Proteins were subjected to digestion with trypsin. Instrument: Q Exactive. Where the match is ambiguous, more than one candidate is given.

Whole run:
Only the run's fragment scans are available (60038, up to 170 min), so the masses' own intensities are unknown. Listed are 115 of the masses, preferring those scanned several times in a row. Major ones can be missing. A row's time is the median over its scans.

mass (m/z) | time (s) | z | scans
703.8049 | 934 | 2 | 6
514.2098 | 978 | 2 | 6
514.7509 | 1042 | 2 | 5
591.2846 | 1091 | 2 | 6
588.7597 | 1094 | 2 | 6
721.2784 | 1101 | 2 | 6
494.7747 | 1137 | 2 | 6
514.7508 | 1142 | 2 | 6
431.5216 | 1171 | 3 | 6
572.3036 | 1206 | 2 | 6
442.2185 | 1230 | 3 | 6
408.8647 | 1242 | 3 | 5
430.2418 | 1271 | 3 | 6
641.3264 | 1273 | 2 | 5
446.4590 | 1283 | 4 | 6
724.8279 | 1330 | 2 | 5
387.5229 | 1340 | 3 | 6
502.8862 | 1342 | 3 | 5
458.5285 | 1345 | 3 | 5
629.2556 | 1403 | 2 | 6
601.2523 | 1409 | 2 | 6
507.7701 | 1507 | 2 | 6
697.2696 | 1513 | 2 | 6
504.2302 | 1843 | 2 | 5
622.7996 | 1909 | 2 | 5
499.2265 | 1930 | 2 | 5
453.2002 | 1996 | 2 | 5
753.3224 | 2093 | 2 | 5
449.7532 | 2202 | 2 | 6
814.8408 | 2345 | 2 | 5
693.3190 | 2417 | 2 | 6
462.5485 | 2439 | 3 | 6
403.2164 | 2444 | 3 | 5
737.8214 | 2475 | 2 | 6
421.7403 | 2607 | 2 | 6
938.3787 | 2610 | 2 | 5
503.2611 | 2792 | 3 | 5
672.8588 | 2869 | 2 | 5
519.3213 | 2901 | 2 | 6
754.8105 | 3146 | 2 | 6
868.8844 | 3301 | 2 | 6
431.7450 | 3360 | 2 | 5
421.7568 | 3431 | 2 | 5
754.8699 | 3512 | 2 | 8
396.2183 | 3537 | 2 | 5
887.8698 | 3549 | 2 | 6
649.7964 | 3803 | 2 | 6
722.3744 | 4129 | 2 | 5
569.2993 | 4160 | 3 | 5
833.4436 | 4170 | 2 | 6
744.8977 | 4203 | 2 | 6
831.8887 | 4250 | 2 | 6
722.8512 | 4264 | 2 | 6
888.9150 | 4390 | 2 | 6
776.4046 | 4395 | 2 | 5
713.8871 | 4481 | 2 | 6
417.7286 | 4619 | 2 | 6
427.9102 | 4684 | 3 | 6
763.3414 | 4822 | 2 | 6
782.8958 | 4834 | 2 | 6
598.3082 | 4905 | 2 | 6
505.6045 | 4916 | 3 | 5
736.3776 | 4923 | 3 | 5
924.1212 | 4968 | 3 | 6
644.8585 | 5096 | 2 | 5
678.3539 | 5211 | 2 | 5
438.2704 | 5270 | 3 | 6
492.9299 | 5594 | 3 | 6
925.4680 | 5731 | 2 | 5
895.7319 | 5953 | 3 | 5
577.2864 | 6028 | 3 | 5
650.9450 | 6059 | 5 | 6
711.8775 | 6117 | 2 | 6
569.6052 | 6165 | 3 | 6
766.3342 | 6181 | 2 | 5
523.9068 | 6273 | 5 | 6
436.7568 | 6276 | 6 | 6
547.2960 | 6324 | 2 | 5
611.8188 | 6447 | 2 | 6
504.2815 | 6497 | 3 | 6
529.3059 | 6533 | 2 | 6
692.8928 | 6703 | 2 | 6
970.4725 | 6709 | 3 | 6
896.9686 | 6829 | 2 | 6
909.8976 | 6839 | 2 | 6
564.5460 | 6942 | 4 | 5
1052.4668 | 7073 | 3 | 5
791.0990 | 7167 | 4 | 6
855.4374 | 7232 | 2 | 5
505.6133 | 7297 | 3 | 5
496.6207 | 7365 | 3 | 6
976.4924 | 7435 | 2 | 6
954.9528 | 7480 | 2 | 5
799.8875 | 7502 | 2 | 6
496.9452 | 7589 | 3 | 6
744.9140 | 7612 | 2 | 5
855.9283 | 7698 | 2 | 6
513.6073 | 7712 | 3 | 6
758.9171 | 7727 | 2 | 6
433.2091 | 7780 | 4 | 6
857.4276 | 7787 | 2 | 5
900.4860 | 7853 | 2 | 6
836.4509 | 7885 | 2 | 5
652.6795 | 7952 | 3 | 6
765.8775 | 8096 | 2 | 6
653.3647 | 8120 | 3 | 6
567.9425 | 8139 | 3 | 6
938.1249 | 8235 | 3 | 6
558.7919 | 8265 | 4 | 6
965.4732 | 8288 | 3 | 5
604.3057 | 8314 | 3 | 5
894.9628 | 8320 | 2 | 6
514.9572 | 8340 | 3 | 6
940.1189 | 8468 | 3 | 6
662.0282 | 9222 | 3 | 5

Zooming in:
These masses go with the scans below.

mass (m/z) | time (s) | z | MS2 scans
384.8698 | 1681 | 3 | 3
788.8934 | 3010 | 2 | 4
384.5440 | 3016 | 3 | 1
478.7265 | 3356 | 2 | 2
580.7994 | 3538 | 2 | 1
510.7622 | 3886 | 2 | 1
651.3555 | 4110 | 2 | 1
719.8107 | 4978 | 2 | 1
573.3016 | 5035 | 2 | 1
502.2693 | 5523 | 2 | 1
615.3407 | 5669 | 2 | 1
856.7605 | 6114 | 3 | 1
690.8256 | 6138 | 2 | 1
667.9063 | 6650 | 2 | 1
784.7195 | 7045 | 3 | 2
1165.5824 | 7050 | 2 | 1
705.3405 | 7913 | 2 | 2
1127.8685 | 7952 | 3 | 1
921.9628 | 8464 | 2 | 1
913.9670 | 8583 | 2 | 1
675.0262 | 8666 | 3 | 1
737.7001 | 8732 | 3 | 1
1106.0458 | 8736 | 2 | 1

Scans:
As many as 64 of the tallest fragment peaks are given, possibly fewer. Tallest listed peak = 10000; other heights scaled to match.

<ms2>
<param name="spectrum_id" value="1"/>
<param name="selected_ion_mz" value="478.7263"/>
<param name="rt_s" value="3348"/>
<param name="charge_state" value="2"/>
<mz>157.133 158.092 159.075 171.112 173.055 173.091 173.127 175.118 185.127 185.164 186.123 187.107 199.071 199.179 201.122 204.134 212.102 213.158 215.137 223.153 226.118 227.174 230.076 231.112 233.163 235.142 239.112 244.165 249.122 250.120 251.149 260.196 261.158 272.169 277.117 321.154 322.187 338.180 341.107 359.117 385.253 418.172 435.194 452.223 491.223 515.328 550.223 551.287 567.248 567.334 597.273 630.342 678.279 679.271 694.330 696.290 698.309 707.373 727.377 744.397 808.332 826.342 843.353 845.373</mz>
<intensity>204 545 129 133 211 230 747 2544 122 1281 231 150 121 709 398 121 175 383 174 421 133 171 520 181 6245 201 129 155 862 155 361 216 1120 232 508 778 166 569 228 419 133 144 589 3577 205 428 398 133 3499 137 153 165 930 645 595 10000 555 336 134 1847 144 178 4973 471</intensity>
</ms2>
Explained peaks:
y1-NH3	158.09
y1	175.12
internal DN	230.08
a2	233.16
internal FE-CO	249.12
b2	261.16
internal FE	277.12
y2-NH3	321.15
y2	338.18
internal EDN-H2O	341.11
internal EDN	359.12
y3-NH3	435.19
y3	452.22
y4-NH3	550.22
y4	567.25
y5-H2O	678.28
y5	696.29
y6	843.35
First choice: LFEDNYR (prob. 98%)

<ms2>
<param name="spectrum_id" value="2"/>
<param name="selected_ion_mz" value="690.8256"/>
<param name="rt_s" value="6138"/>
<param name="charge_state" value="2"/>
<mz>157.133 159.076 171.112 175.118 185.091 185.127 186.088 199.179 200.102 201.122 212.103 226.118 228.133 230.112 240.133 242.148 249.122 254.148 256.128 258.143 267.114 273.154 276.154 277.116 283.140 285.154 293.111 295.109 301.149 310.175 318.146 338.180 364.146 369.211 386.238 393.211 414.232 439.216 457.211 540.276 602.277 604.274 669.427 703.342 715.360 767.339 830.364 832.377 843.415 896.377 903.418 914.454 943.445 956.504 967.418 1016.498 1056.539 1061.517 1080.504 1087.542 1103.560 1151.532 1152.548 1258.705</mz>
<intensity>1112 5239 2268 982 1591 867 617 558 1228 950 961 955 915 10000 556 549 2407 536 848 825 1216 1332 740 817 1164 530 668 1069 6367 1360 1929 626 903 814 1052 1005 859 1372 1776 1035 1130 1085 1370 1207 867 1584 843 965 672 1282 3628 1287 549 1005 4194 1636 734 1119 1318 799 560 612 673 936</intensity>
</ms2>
Explained peaks:
internal AI-CO	157.13
b2	159.08
internal AI	185.13
internal GAA	200.10
b3-H2O	212.10
b3	230.11
internal FM(+15.99)-CO	267.11
a4	273.15
b4-H2O	283.14
internal EY	293.11
internal FM(+15.99)	295.11
b4	301.15
y2	310.18
internal AEY	364.15
a5	386.24
y3-CH4SO	393.21
b5	414.23
y3	457.21
y4-CH4SO	540.28
y4	604.27
y5-CH4SO	703.34
y5	767.34
y6-CH4SO	832.38
y6	896.38
y7-CH4SO	903.42
y7	967.42
y8-CH4SO	1016.50
y8	1080.50
y9-CH4SO	1087.54
y9	1151.53
First choice: TGAAIAEYFM(+15.99)YK (prob. 99%)

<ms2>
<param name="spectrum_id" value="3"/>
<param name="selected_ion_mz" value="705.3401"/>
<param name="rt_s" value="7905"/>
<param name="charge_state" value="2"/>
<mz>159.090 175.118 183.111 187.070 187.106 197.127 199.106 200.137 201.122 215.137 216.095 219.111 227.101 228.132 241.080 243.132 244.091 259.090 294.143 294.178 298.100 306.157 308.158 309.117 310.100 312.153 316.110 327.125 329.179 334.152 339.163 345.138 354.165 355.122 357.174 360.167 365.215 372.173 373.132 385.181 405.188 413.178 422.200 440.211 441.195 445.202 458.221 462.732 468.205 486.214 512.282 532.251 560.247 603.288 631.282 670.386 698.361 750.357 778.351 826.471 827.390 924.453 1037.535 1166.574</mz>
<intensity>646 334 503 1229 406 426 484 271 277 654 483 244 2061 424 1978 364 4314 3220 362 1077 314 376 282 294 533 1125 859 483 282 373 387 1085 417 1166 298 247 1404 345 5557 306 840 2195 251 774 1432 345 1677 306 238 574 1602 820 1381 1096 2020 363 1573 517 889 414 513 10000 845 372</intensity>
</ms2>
Explained peaks: nothing assigned
First choice: no reliable match

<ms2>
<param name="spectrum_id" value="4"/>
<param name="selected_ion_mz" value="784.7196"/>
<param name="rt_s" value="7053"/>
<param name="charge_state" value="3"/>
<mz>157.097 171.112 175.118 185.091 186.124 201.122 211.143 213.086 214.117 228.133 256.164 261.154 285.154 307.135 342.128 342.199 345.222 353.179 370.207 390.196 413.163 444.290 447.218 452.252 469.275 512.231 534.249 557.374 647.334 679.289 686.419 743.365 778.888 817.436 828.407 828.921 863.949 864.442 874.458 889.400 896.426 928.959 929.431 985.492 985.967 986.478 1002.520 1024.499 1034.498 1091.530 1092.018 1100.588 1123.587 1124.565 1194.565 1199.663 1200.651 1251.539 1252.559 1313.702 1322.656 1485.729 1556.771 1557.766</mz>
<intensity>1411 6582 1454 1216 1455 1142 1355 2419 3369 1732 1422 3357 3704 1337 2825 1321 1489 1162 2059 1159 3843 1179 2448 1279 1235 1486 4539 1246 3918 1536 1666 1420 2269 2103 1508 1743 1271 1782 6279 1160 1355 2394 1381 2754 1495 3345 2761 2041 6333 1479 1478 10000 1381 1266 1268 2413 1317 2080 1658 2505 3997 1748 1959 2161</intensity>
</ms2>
Explained peaks: nothing assigned
First choice: no reliable match

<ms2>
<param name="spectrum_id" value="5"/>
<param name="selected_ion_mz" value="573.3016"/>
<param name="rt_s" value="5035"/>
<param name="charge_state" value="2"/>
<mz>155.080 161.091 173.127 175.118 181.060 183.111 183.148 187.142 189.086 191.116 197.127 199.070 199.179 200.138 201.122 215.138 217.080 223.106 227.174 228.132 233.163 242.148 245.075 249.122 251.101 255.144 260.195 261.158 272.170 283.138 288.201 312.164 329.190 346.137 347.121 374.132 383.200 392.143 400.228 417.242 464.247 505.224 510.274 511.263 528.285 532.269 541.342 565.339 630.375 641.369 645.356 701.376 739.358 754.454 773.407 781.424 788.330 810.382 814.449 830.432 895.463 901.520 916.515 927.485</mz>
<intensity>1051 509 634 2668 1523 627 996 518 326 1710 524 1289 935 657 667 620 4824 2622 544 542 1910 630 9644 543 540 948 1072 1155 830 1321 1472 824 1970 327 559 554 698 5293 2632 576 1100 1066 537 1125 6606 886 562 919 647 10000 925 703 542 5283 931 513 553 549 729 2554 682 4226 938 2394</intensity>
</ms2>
Explained peaks:
internal GP	155.08
y1	175.12
internal LI-CO	199.18
a2	217.08
internal LI	227.17
internal FL-CO	233.16
internal IQ	242.15
b2	245.08
y2-NH3	255.14
internal FL	261.16
y2	272.17
y3-NH3	312.16
y3	329.19
b3-H2O	374.13
y4-NH3	383.20
b3	392.14
y4	400.23
b4	505.22
y5-NH3	511.26
y5	528.29
y6	641.37
y7	754.45
y8	901.52
First choice: DEFLIQAGPR (prob. 99%)

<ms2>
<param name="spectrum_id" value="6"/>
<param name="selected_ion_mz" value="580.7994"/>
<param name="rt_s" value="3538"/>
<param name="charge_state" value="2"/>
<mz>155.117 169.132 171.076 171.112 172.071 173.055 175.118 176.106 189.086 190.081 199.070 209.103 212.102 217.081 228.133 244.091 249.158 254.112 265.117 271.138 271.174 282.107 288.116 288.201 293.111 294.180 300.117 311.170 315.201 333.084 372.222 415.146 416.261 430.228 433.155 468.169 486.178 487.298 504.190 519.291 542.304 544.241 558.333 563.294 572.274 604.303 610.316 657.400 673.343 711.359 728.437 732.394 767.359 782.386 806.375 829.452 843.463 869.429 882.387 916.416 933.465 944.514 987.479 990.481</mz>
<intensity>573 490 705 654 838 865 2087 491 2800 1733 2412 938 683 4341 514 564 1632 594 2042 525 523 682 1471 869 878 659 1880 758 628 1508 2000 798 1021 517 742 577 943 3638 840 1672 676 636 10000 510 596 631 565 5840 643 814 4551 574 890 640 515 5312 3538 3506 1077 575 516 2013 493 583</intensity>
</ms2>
Explained peaks:
internal AV	171.11
y1	175.12
a2	189.09
b2-H2O	199.07
b2	217.08
internal AAQ	271.14
y2-NH3	271.17
internal TDA	288.12
y2	288.20
b3-H2O	300.12
b4-H2O	415.15
y3	416.26
b4	433.16
b5-H2O	486.18
y4	487.30
b5	504.19
y5	558.33
y6	657.40
y7	728.44
y8	843.46
y9	944.51
First choice: DTTDAVAAQLR (prob. 99%)

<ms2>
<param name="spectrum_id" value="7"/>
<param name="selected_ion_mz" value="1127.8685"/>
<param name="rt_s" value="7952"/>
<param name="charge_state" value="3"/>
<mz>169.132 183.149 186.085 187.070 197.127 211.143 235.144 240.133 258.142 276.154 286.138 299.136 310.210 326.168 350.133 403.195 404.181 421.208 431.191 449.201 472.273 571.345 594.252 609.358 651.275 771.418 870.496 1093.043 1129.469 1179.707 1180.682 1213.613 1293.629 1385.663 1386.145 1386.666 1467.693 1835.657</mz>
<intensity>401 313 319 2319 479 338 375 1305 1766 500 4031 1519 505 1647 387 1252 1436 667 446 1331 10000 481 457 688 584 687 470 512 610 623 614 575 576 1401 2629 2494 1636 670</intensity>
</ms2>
Explained peaks:
internal VP-CO	169.13
internal PI-CO	183.15
internal GQ	186.09
b2	187.07
internal VP	197.13
internal PI	211.14
a3	258.14
y2	276.15
b3	286.14
internal PIV	310.21
internal PVE	326.17
y4	472.27
y5	571.35
internal PIVVEA	609.36
y7	771.42
y8	870.50
First choice: EGVFYGQC(+57.02)SEIC(+57.02)GINHGFM(+15.99)PIVVEAVPVEK (prob. 75%); else EGVFYGQC(+57.02)SEIC(+57.02)GINH(+15.99)GFMPIVVEAVPVEK (prob. 5%); else EGVYFGQC(+57.02)SEIC(+57.02)GINHGFM(+15.99)PIVVEAVPVEK (prob. 5%)

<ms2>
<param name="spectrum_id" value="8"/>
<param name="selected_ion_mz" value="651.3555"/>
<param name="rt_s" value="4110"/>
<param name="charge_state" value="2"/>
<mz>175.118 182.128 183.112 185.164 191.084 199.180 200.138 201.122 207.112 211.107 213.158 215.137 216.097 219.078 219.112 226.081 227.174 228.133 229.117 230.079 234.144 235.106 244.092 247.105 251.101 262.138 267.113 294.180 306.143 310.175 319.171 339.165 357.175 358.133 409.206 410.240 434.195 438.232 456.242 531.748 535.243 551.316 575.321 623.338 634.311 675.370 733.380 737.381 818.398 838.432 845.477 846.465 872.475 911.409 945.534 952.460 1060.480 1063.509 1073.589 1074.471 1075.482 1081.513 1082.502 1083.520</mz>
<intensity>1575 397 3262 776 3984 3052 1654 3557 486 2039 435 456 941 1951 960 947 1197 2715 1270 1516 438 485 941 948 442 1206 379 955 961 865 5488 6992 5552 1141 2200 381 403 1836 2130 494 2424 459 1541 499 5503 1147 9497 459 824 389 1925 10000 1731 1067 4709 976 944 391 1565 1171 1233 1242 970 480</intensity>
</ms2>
Explained peaks: nothing assigned
First choice: unassigned

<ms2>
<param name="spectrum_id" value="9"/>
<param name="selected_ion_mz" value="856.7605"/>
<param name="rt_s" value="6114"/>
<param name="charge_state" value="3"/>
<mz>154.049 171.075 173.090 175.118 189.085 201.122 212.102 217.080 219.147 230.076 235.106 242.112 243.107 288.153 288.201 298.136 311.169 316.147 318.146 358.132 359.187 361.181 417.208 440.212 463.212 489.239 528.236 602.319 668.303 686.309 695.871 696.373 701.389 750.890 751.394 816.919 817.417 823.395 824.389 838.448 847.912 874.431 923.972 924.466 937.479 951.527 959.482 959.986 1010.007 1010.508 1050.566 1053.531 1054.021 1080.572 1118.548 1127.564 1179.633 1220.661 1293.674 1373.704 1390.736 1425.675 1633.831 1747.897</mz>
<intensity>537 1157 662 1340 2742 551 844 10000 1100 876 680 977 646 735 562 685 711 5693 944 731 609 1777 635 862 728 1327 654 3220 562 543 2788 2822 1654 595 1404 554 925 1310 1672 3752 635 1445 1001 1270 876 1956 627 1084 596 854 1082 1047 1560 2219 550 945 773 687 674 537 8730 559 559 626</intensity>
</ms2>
Explained peaks:
internal TA	173.09
y1	175.12
a2	189.09
internal PN	212.10
b2	217.08
internal DN	230.08
internal FS	235.11
internal NQ	243.11
a3	288.15
b3-H2O	298.14
internal PNV	311.17
b3	316.15
internal DNQ	358.13
internal STAV	359.19
y3	361.18
internal PNVE	440.21
b4	463.21
y4	489.24
y5	602.32
y12(2+)	695.87
y12(2+)+i	696.37
y6	701.39
y13-H2O(2+)	750.89
y13-NH3(2+)	751.39
y14(2+)	816.92
y14(2+)+i	817.42
y7	838.45
y15(2+)	874.43
y16(2+)	923.97
y16(2+)+i	924.47
y8	951.53
y17(2+)	959.48
y17(2+)+i	959.99
y18(2+)	1010.01
y18(2+)+i	1010.51
y19(2+)	1053.53
y9	1080.57
y20-NH3(2+)	1118.55
y10	1179.63
y11	1293.67
y12-NH3	1373.70
y12	1390.74
First choice: SEVFSTAVDNQPNVEIHVLQGER (prob. 99%)

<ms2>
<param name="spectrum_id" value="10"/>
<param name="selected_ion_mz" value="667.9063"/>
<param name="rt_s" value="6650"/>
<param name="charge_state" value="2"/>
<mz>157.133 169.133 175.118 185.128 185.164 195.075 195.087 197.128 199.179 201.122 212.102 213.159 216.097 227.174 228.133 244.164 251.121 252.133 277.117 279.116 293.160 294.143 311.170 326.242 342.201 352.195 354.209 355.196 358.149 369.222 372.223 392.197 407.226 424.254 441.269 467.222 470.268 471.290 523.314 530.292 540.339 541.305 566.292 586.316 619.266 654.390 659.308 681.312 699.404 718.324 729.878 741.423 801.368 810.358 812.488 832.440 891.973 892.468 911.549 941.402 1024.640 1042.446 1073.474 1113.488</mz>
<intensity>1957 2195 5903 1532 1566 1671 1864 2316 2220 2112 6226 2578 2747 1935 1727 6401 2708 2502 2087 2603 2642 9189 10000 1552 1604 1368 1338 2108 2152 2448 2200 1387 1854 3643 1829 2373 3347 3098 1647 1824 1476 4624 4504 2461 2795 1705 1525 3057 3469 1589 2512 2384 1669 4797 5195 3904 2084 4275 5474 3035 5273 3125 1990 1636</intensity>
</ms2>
Explained peaks:
b2-NH3	195.08
b2	212.10
y2	244.16
b3-H2O	293.16
b3-NH3	294.14
b3	311.17
internal LVI	326.24
internal IID	342.20
y3-H2O	354.21
y3-NH3	355.20
y3	372.22
b4-NH3	407.23
b4	424.25
internal VIID	441.27
y4	471.29
y5	586.32
y6	699.40
y7	812.49
y8	911.55
y9	1024.64
First choice: NPVLVIIDVQPK (prob. 99%)

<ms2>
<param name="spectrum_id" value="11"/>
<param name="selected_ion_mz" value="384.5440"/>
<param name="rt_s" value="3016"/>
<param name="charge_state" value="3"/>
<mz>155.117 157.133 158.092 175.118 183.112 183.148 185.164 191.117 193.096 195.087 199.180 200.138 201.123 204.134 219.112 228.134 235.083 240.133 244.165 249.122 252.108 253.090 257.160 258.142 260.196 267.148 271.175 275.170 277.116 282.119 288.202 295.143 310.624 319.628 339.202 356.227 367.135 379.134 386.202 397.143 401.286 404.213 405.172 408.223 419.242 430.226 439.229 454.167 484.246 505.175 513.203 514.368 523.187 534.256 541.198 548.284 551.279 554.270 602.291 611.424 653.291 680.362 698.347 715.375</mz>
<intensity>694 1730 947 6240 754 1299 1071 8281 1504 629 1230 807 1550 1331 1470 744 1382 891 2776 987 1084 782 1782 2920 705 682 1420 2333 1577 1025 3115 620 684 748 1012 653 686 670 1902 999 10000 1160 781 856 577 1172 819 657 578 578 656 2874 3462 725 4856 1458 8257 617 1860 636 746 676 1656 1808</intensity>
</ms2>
Explained peaks:
y1-NH3	158.09
y1	175.12
y2-NH3	271.18
b3	282.12
y2	288.20
b7-H2O(2+)	310.62
b7(2+)	319.63
internal GHDG	367.14
b4-H2O	379.13
b4	397.14
y3	401.29
b5	454.17
a6	513.20
y4	514.37
b6-H2O	523.19
b6	541.20
y5	611.42
First choice: SGHDGSPIILR (prob. 99%)

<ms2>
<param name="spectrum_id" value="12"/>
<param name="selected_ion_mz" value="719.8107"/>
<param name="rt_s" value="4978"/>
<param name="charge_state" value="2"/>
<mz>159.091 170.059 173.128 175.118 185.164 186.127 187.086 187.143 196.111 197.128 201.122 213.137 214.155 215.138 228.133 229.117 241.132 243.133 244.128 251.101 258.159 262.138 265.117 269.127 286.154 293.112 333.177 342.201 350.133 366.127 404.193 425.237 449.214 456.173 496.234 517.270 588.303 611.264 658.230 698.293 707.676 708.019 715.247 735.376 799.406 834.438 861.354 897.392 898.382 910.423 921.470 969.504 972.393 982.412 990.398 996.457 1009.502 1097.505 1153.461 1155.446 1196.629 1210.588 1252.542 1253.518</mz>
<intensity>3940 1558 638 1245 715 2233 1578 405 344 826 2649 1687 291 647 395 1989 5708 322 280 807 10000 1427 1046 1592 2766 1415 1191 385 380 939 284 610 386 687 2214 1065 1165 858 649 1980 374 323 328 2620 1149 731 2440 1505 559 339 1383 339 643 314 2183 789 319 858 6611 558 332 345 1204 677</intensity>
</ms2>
Explained peaks:
Imm-W	159.09
y2-H2O	244.13
internal YS	251.10
a2	258.16
y2	262.14
internal YE-CO	265.12
b2	286.15
internal YE	293.11
y3	333.18
internal DYA	350.13
internal YSD	366.13
b3	449.21
internal YEY	456.17
y4	496.23
y5	611.26
y6	698.29
y7	861.35
y8-H2O	972.39
y8	990.40
y9	1153.46
y10	1252.54
First choice: WVYEYSDYADK (prob. 99%)

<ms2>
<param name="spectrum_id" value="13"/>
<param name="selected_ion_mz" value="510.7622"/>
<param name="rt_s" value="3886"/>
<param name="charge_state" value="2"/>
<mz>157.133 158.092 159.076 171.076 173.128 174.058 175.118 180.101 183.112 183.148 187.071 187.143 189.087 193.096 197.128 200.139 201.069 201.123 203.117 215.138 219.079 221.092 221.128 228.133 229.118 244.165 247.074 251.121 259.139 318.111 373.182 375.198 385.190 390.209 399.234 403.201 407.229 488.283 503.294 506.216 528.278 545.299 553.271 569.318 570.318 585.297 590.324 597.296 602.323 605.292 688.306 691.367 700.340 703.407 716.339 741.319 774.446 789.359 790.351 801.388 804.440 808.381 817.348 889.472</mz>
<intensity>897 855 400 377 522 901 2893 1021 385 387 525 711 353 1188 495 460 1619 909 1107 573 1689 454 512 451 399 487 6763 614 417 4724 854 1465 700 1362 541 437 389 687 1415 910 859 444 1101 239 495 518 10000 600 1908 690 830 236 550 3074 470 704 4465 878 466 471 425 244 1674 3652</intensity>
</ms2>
Explained peaks:
y1-NH3	158.09
internal SA	159.08
internal IS-CO	173.13
y1	175.12
internal IS-H2O	183.11
internal DA	187.07
internal IS	201.12
a2	219.08
b2	247.07
b3	318.11
y4	503.29
y5	590.32
y6	703.41
y7	774.45
y8	889.47
First choice: MDAISAEKR (prob. 90%)

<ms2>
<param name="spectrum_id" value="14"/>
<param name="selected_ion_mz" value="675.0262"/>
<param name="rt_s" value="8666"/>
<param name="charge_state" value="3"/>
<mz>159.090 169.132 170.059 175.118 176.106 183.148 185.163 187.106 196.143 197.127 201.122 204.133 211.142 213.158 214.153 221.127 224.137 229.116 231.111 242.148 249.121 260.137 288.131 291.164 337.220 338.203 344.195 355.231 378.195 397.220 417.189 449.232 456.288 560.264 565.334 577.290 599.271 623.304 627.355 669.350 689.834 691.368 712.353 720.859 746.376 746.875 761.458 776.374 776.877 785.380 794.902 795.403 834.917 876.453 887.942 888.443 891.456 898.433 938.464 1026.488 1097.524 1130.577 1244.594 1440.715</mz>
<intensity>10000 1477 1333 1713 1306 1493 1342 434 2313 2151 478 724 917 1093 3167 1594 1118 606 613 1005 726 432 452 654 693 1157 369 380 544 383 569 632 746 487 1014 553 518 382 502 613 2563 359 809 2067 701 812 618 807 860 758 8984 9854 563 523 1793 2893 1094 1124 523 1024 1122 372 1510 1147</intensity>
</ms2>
Explained peaks: nothing assigned
First choice: not identified

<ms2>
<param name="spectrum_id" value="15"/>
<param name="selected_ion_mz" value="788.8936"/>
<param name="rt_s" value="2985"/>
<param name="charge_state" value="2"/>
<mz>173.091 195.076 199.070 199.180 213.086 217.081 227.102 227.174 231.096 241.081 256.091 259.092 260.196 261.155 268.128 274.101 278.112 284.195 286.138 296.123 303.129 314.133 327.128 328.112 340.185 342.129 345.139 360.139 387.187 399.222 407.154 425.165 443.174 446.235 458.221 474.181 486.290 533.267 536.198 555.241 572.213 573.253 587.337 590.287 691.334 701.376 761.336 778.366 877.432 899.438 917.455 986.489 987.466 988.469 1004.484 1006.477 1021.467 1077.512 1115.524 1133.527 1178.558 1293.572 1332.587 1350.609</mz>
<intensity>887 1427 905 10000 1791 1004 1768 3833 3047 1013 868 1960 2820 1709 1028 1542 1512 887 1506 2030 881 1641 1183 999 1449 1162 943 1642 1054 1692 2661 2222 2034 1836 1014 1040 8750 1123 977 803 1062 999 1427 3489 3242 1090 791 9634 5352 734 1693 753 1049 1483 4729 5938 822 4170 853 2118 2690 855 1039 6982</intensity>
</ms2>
Explained peaks:
internal TA	173.09
internal DT-H2O	199.07
a2	199.18
internal DT	217.08
b2	227.17
internal GDT-H2O	256.09
y2	261.16
internal GDT	274.10
b3	284.20
internal LGD	286.14
internal TGSG	303.13
internal GDTA	345.14
internal LGDT	387.19
b4	399.22
y4	446.24
y5	533.27
y6	590.29
y7	691.33
y8-NH3	761.34
y8	778.37
y9	877.43
y10-H2O	988.47
y10	1006.48
y11	1077.51
y12	1178.56
y14-H2O	1332.59
y14	1350.61
First choice: LLGDTAEVSTGSGQNK (prob. 99%)

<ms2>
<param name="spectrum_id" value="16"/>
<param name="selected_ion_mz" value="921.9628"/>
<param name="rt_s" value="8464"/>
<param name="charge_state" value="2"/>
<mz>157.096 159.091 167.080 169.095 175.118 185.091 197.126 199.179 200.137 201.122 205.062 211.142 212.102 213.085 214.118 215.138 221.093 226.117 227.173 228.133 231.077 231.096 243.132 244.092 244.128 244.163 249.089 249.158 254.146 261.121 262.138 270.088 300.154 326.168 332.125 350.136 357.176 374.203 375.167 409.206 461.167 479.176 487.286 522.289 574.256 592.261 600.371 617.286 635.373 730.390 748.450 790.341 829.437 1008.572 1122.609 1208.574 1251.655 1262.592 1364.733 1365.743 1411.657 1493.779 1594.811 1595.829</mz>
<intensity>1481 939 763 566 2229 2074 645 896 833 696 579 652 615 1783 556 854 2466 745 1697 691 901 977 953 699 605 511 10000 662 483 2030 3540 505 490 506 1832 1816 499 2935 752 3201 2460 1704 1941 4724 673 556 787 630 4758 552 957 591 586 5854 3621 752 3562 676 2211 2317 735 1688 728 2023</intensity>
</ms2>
Explained peaks: nothing assigned
First choice: unassigned

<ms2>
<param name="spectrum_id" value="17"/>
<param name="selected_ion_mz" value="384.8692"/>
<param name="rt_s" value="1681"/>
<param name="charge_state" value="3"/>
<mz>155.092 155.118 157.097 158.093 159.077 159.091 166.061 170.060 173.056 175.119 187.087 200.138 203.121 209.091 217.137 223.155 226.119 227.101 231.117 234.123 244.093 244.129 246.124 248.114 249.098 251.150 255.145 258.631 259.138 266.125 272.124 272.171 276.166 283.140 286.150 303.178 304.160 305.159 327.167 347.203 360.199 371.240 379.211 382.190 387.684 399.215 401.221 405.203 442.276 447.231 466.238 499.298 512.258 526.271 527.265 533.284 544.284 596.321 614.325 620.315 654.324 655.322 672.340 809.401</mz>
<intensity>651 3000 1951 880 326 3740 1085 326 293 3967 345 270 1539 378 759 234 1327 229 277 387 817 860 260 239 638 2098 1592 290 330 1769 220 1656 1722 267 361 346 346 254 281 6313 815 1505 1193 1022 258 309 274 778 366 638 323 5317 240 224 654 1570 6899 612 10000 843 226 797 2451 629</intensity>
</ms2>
Explained peaks:
y1-NH3	158.09
y1	175.12
a2	203.12
b2	231.12
y3-NH3	286.15
y3	303.18
b5(2+)	305.16
y4	360.20
internal IHQ	379.21
internal MIH	382.19
y8(2+)	405.20
y5	447.23
y6-H2O	526.27
y10(2+)	527.27
y6	544.28
y7-H2O	654.32
y7-NH3	655.32
y7	672.34
y8	809.40
First choice: VMIHQPSGGAR (prob. 99%)

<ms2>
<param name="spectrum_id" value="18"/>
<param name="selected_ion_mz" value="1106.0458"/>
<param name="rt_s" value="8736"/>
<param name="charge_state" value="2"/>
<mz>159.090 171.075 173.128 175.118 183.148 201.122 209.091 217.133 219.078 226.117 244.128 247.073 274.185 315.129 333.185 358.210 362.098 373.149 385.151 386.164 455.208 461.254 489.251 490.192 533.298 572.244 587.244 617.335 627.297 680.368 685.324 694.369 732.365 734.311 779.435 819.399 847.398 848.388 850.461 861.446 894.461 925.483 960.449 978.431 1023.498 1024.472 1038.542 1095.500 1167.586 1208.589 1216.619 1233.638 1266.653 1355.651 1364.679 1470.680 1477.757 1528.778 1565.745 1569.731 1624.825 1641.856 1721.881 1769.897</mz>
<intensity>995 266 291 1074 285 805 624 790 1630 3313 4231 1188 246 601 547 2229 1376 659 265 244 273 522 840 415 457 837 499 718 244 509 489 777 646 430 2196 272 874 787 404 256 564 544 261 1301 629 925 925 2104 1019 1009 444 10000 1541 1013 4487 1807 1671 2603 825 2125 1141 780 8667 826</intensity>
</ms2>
Explained peaks:
internal SI-CO	173.13
y1	175.12
internal SI	201.12
a2	219.08
internal DK	244.13
b2	247.07
y3	333.19
internal PFL	358.21
b3	362.10
internal PIED	455.21
internal PFLM	489.25
b4	490.19
y5	533.30
b5	587.24
y6	680.37
b6	734.31
y7	779.44
a7	819.40
b7	847.40
y15(2+)	861.45
y8	894.46
y16(2+)	925.48
b8	978.43
y9	1023.50
y11-NH3	1216.62
y11	1233.64
y12	1364.68
y13	1477.76
y14	1624.83
y15	1721.88
First choice: DMDKPFLMPIEDVFSITGR (prob. 99%)

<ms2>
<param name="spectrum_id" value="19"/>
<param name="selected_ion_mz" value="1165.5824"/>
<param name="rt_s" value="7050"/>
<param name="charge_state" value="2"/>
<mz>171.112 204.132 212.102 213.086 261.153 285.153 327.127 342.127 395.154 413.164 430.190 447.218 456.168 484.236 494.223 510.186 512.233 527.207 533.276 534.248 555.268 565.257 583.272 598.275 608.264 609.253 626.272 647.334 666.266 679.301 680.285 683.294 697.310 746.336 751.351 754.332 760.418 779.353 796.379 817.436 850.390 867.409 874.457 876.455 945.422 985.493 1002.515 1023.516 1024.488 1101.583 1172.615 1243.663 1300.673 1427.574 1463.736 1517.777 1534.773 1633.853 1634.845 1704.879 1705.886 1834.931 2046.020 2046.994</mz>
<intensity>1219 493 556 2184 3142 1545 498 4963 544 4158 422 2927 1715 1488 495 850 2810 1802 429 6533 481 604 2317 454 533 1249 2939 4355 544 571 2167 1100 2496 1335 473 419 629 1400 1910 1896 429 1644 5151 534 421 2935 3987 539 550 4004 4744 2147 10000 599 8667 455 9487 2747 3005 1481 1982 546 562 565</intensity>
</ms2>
Explained peaks:
b2	171.11
y2	204.13
internal NP	212.10
internal PD	213.09
y3	261.15
b3	285.15
internal NPD	327.13
internal PDE	342.13
internal PDEA	413.16
y5-NH3	430.19
y5	447.22
internal NPDE	456.17
internal PDEAV	512.23
y6	534.25
internal PDEAVA	583.27
a6	598.28
b6-H2O	608.26
b6-NH3	609.25
b6	626.27
y7	647.33
b7-H2O	679.30
b7-NH3	680.29
b7	697.31
y8	760.42
b8-NH3	779.35
b8	796.38
y9	817.44
b9-NH3	850.39
b9	867.41
y10	874.46
y11-NH3	985.49
y11	1002.52
y22(2+)	1023.52
y12	1101.58
y13	1172.62
y14	1243.66
y15	1300.67
y16	1463.74
y17	1534.77
y18	1633.85
y18+i	1634.85
y19	1704.88
y19+i	1705.89
y22	2046.02
First choice: GINPDEAVAYGAAVQGGILSGEGGK (prob. 99%)

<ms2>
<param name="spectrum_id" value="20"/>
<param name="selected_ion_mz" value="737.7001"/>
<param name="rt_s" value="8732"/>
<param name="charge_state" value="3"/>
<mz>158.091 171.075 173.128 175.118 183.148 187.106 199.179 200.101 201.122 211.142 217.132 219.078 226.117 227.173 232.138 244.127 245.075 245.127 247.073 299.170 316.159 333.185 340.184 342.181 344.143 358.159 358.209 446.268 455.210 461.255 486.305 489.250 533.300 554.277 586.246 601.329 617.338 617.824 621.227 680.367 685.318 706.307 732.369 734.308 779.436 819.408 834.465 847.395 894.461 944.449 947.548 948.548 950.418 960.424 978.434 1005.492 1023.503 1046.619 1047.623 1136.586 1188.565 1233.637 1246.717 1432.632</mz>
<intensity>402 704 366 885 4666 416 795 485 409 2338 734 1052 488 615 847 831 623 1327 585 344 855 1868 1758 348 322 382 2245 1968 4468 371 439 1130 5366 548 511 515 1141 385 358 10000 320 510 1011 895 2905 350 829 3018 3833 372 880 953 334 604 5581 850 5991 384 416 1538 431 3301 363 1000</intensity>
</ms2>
Same neutral mass as scan 18, in a different charge state and at about the same time. The peaks in common include that scan's y1, y3, y5, y6, y7, y8, y9 and y11.
Explained peaks:
y1-NH3	158.09
internal SI-CO	173.13
y1	175.12
internal PI-CO	183.15
internal SI	201.12
internal PI	211.14
internal PF-CO	217.13
a2	219.08
y2	232.14
internal DK	244.13
internal ED	245.08
internal PF	245.13
b2	247.07
y3-NH3	316.16
y3	333.19
internal PIE	340.18
internal LMP	342.18
internal EDV	344.14
internal IED	358.16
internal PFL	358.21
y4	446.27
internal PIED	455.21
internal KPFL	486.31
internal PFLM	489.25
y5	533.30
internal PIEDV	554.28
y6	680.37
b6	734.31
y7	779.44
b7	847.40
y8	894.46
b8-H2O	960.42
b8	978.43
y9-H2O	1005.49
y9	1023.50
y10	1136.59
b10	1188.57
y11	1233.64
b12	1432.63
First choice: DMDKPFLMPIEDVFSITGR (prob. 99%)

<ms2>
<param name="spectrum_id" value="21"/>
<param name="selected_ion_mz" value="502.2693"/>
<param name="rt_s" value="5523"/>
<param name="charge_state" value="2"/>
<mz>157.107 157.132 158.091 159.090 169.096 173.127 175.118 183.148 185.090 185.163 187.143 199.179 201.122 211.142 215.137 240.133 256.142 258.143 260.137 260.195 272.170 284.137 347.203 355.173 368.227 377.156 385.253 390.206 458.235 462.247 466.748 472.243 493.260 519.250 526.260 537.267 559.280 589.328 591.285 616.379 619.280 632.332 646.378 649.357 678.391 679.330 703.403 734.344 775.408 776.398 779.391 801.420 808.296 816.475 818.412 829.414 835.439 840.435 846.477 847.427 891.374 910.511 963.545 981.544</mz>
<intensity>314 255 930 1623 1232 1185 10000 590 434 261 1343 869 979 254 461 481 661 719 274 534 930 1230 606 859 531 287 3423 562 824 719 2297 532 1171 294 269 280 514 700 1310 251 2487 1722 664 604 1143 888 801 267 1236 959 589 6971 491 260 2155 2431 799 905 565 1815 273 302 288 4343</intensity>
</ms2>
Explained peaks:
y1-H2O	157.11
y1-NH3	158.09
Imm-W	159.09
b2	169.10
y1	175.12
internal PL-CO	183.15
internal PL	211.14
internal PW-CO	256.14
internal PW	284.14
b3	355.17
y3-NH3	368.23
y3	385.25
y7-NH3(2+)	458.24
y7(2+)	466.75
parent-H2O(2+)	493.26
y4-NH3	519.25
a5	591.29
b5	619.28
y5-NH3	632.33
y5	649.36
a7	801.42
y6-NH3	818.41
b7	829.41
y6	835.44
First choice: APWIEPLR + a sodium ion in place of a proton (+21.982 Da) (site open) (prob. 90%)

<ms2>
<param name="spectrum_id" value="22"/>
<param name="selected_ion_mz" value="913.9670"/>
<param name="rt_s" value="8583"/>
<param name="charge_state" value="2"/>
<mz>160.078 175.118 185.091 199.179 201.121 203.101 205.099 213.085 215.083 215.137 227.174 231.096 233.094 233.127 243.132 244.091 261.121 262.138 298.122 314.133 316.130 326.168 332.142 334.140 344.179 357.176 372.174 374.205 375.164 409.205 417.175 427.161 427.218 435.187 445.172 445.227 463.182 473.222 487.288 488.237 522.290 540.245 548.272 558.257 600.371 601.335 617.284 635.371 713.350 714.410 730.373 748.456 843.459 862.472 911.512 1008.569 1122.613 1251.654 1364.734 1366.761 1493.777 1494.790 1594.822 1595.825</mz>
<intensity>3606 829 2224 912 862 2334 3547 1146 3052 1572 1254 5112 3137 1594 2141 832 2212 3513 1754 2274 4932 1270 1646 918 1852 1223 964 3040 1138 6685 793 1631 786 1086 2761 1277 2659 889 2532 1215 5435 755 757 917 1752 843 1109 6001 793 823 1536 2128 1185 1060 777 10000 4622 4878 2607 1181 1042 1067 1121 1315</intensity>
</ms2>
Explained peaks: nothing assigned
First choice: no reliable match

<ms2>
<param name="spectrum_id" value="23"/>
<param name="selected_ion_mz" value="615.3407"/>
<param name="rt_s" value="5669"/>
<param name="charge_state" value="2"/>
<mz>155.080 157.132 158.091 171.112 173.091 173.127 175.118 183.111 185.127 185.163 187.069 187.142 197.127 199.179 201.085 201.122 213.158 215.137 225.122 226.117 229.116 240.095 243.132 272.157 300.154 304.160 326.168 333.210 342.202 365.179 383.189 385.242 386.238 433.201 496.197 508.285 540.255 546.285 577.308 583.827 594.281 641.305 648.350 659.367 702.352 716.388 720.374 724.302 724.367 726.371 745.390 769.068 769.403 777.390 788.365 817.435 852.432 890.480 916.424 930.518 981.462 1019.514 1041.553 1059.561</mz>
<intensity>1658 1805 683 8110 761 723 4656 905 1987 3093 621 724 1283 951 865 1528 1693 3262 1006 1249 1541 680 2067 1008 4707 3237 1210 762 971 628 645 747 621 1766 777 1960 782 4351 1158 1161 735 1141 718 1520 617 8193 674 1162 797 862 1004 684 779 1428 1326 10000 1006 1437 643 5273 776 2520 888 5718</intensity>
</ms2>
Explained peaks:
y1-NH3	158.09
b2	171.11
y1	175.12
internal LT-CO	187.14
internal LT-H2O	197.13
internal VE-CO	201.12
internal LT	215.14
internal EL-H2O	225.12
internal VE	229.12
internal EL	243.13
a3	272.16
b3	300.15
y2	304.16
internal VEL	342.20
internal LTGI	385.24
y3	433.20
y4	546.29
y5	659.37
y6	716.39
y7	817.44
y8	930.52
y9-H2O	1041.55
y9	1059.56
First choice: AVELTGIIEER (prob. 99%)

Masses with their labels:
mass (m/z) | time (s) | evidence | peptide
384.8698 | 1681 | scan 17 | VMIHQPSGGAR
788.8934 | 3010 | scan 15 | LLGDTAEVSTGSGQNK
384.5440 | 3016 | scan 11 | SGHDGSPIILR
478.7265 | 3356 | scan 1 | LFEDNYR
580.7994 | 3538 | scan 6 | DTTDAVAAQLR
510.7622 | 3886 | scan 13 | MDAISAEKR
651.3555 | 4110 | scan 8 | unknown
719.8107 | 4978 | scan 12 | WVYEYSDYADK
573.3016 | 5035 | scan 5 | DEFLIQAGPR
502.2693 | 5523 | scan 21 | APWIEPLR, carrying a sodium ion in place of a proton (+21.982 Da) at an undetermined site
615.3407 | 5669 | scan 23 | AVELTGIIEER
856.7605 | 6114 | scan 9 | SEVFSTAVDNQPNVEIHVLQGER
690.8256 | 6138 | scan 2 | TGAAIAEYFM(+15.99)YK
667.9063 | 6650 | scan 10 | NPVLVIIDVQPK
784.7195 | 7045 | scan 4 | unknown
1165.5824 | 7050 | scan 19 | GINPDEAVAYGAAVQGGILSGEGGK
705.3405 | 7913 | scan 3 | unknown
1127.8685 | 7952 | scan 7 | EGVFYGQC(+57.02)SEIC(+57.02)GINHGFM(+15.99)PIVVEAVPVEK (uncertain)
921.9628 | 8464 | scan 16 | unknown
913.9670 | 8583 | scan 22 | unknown
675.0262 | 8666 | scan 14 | unknown
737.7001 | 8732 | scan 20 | DMDKPFLMPIEDVFSITGR
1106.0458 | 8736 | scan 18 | DMDKPFLMPIEDVFSITGR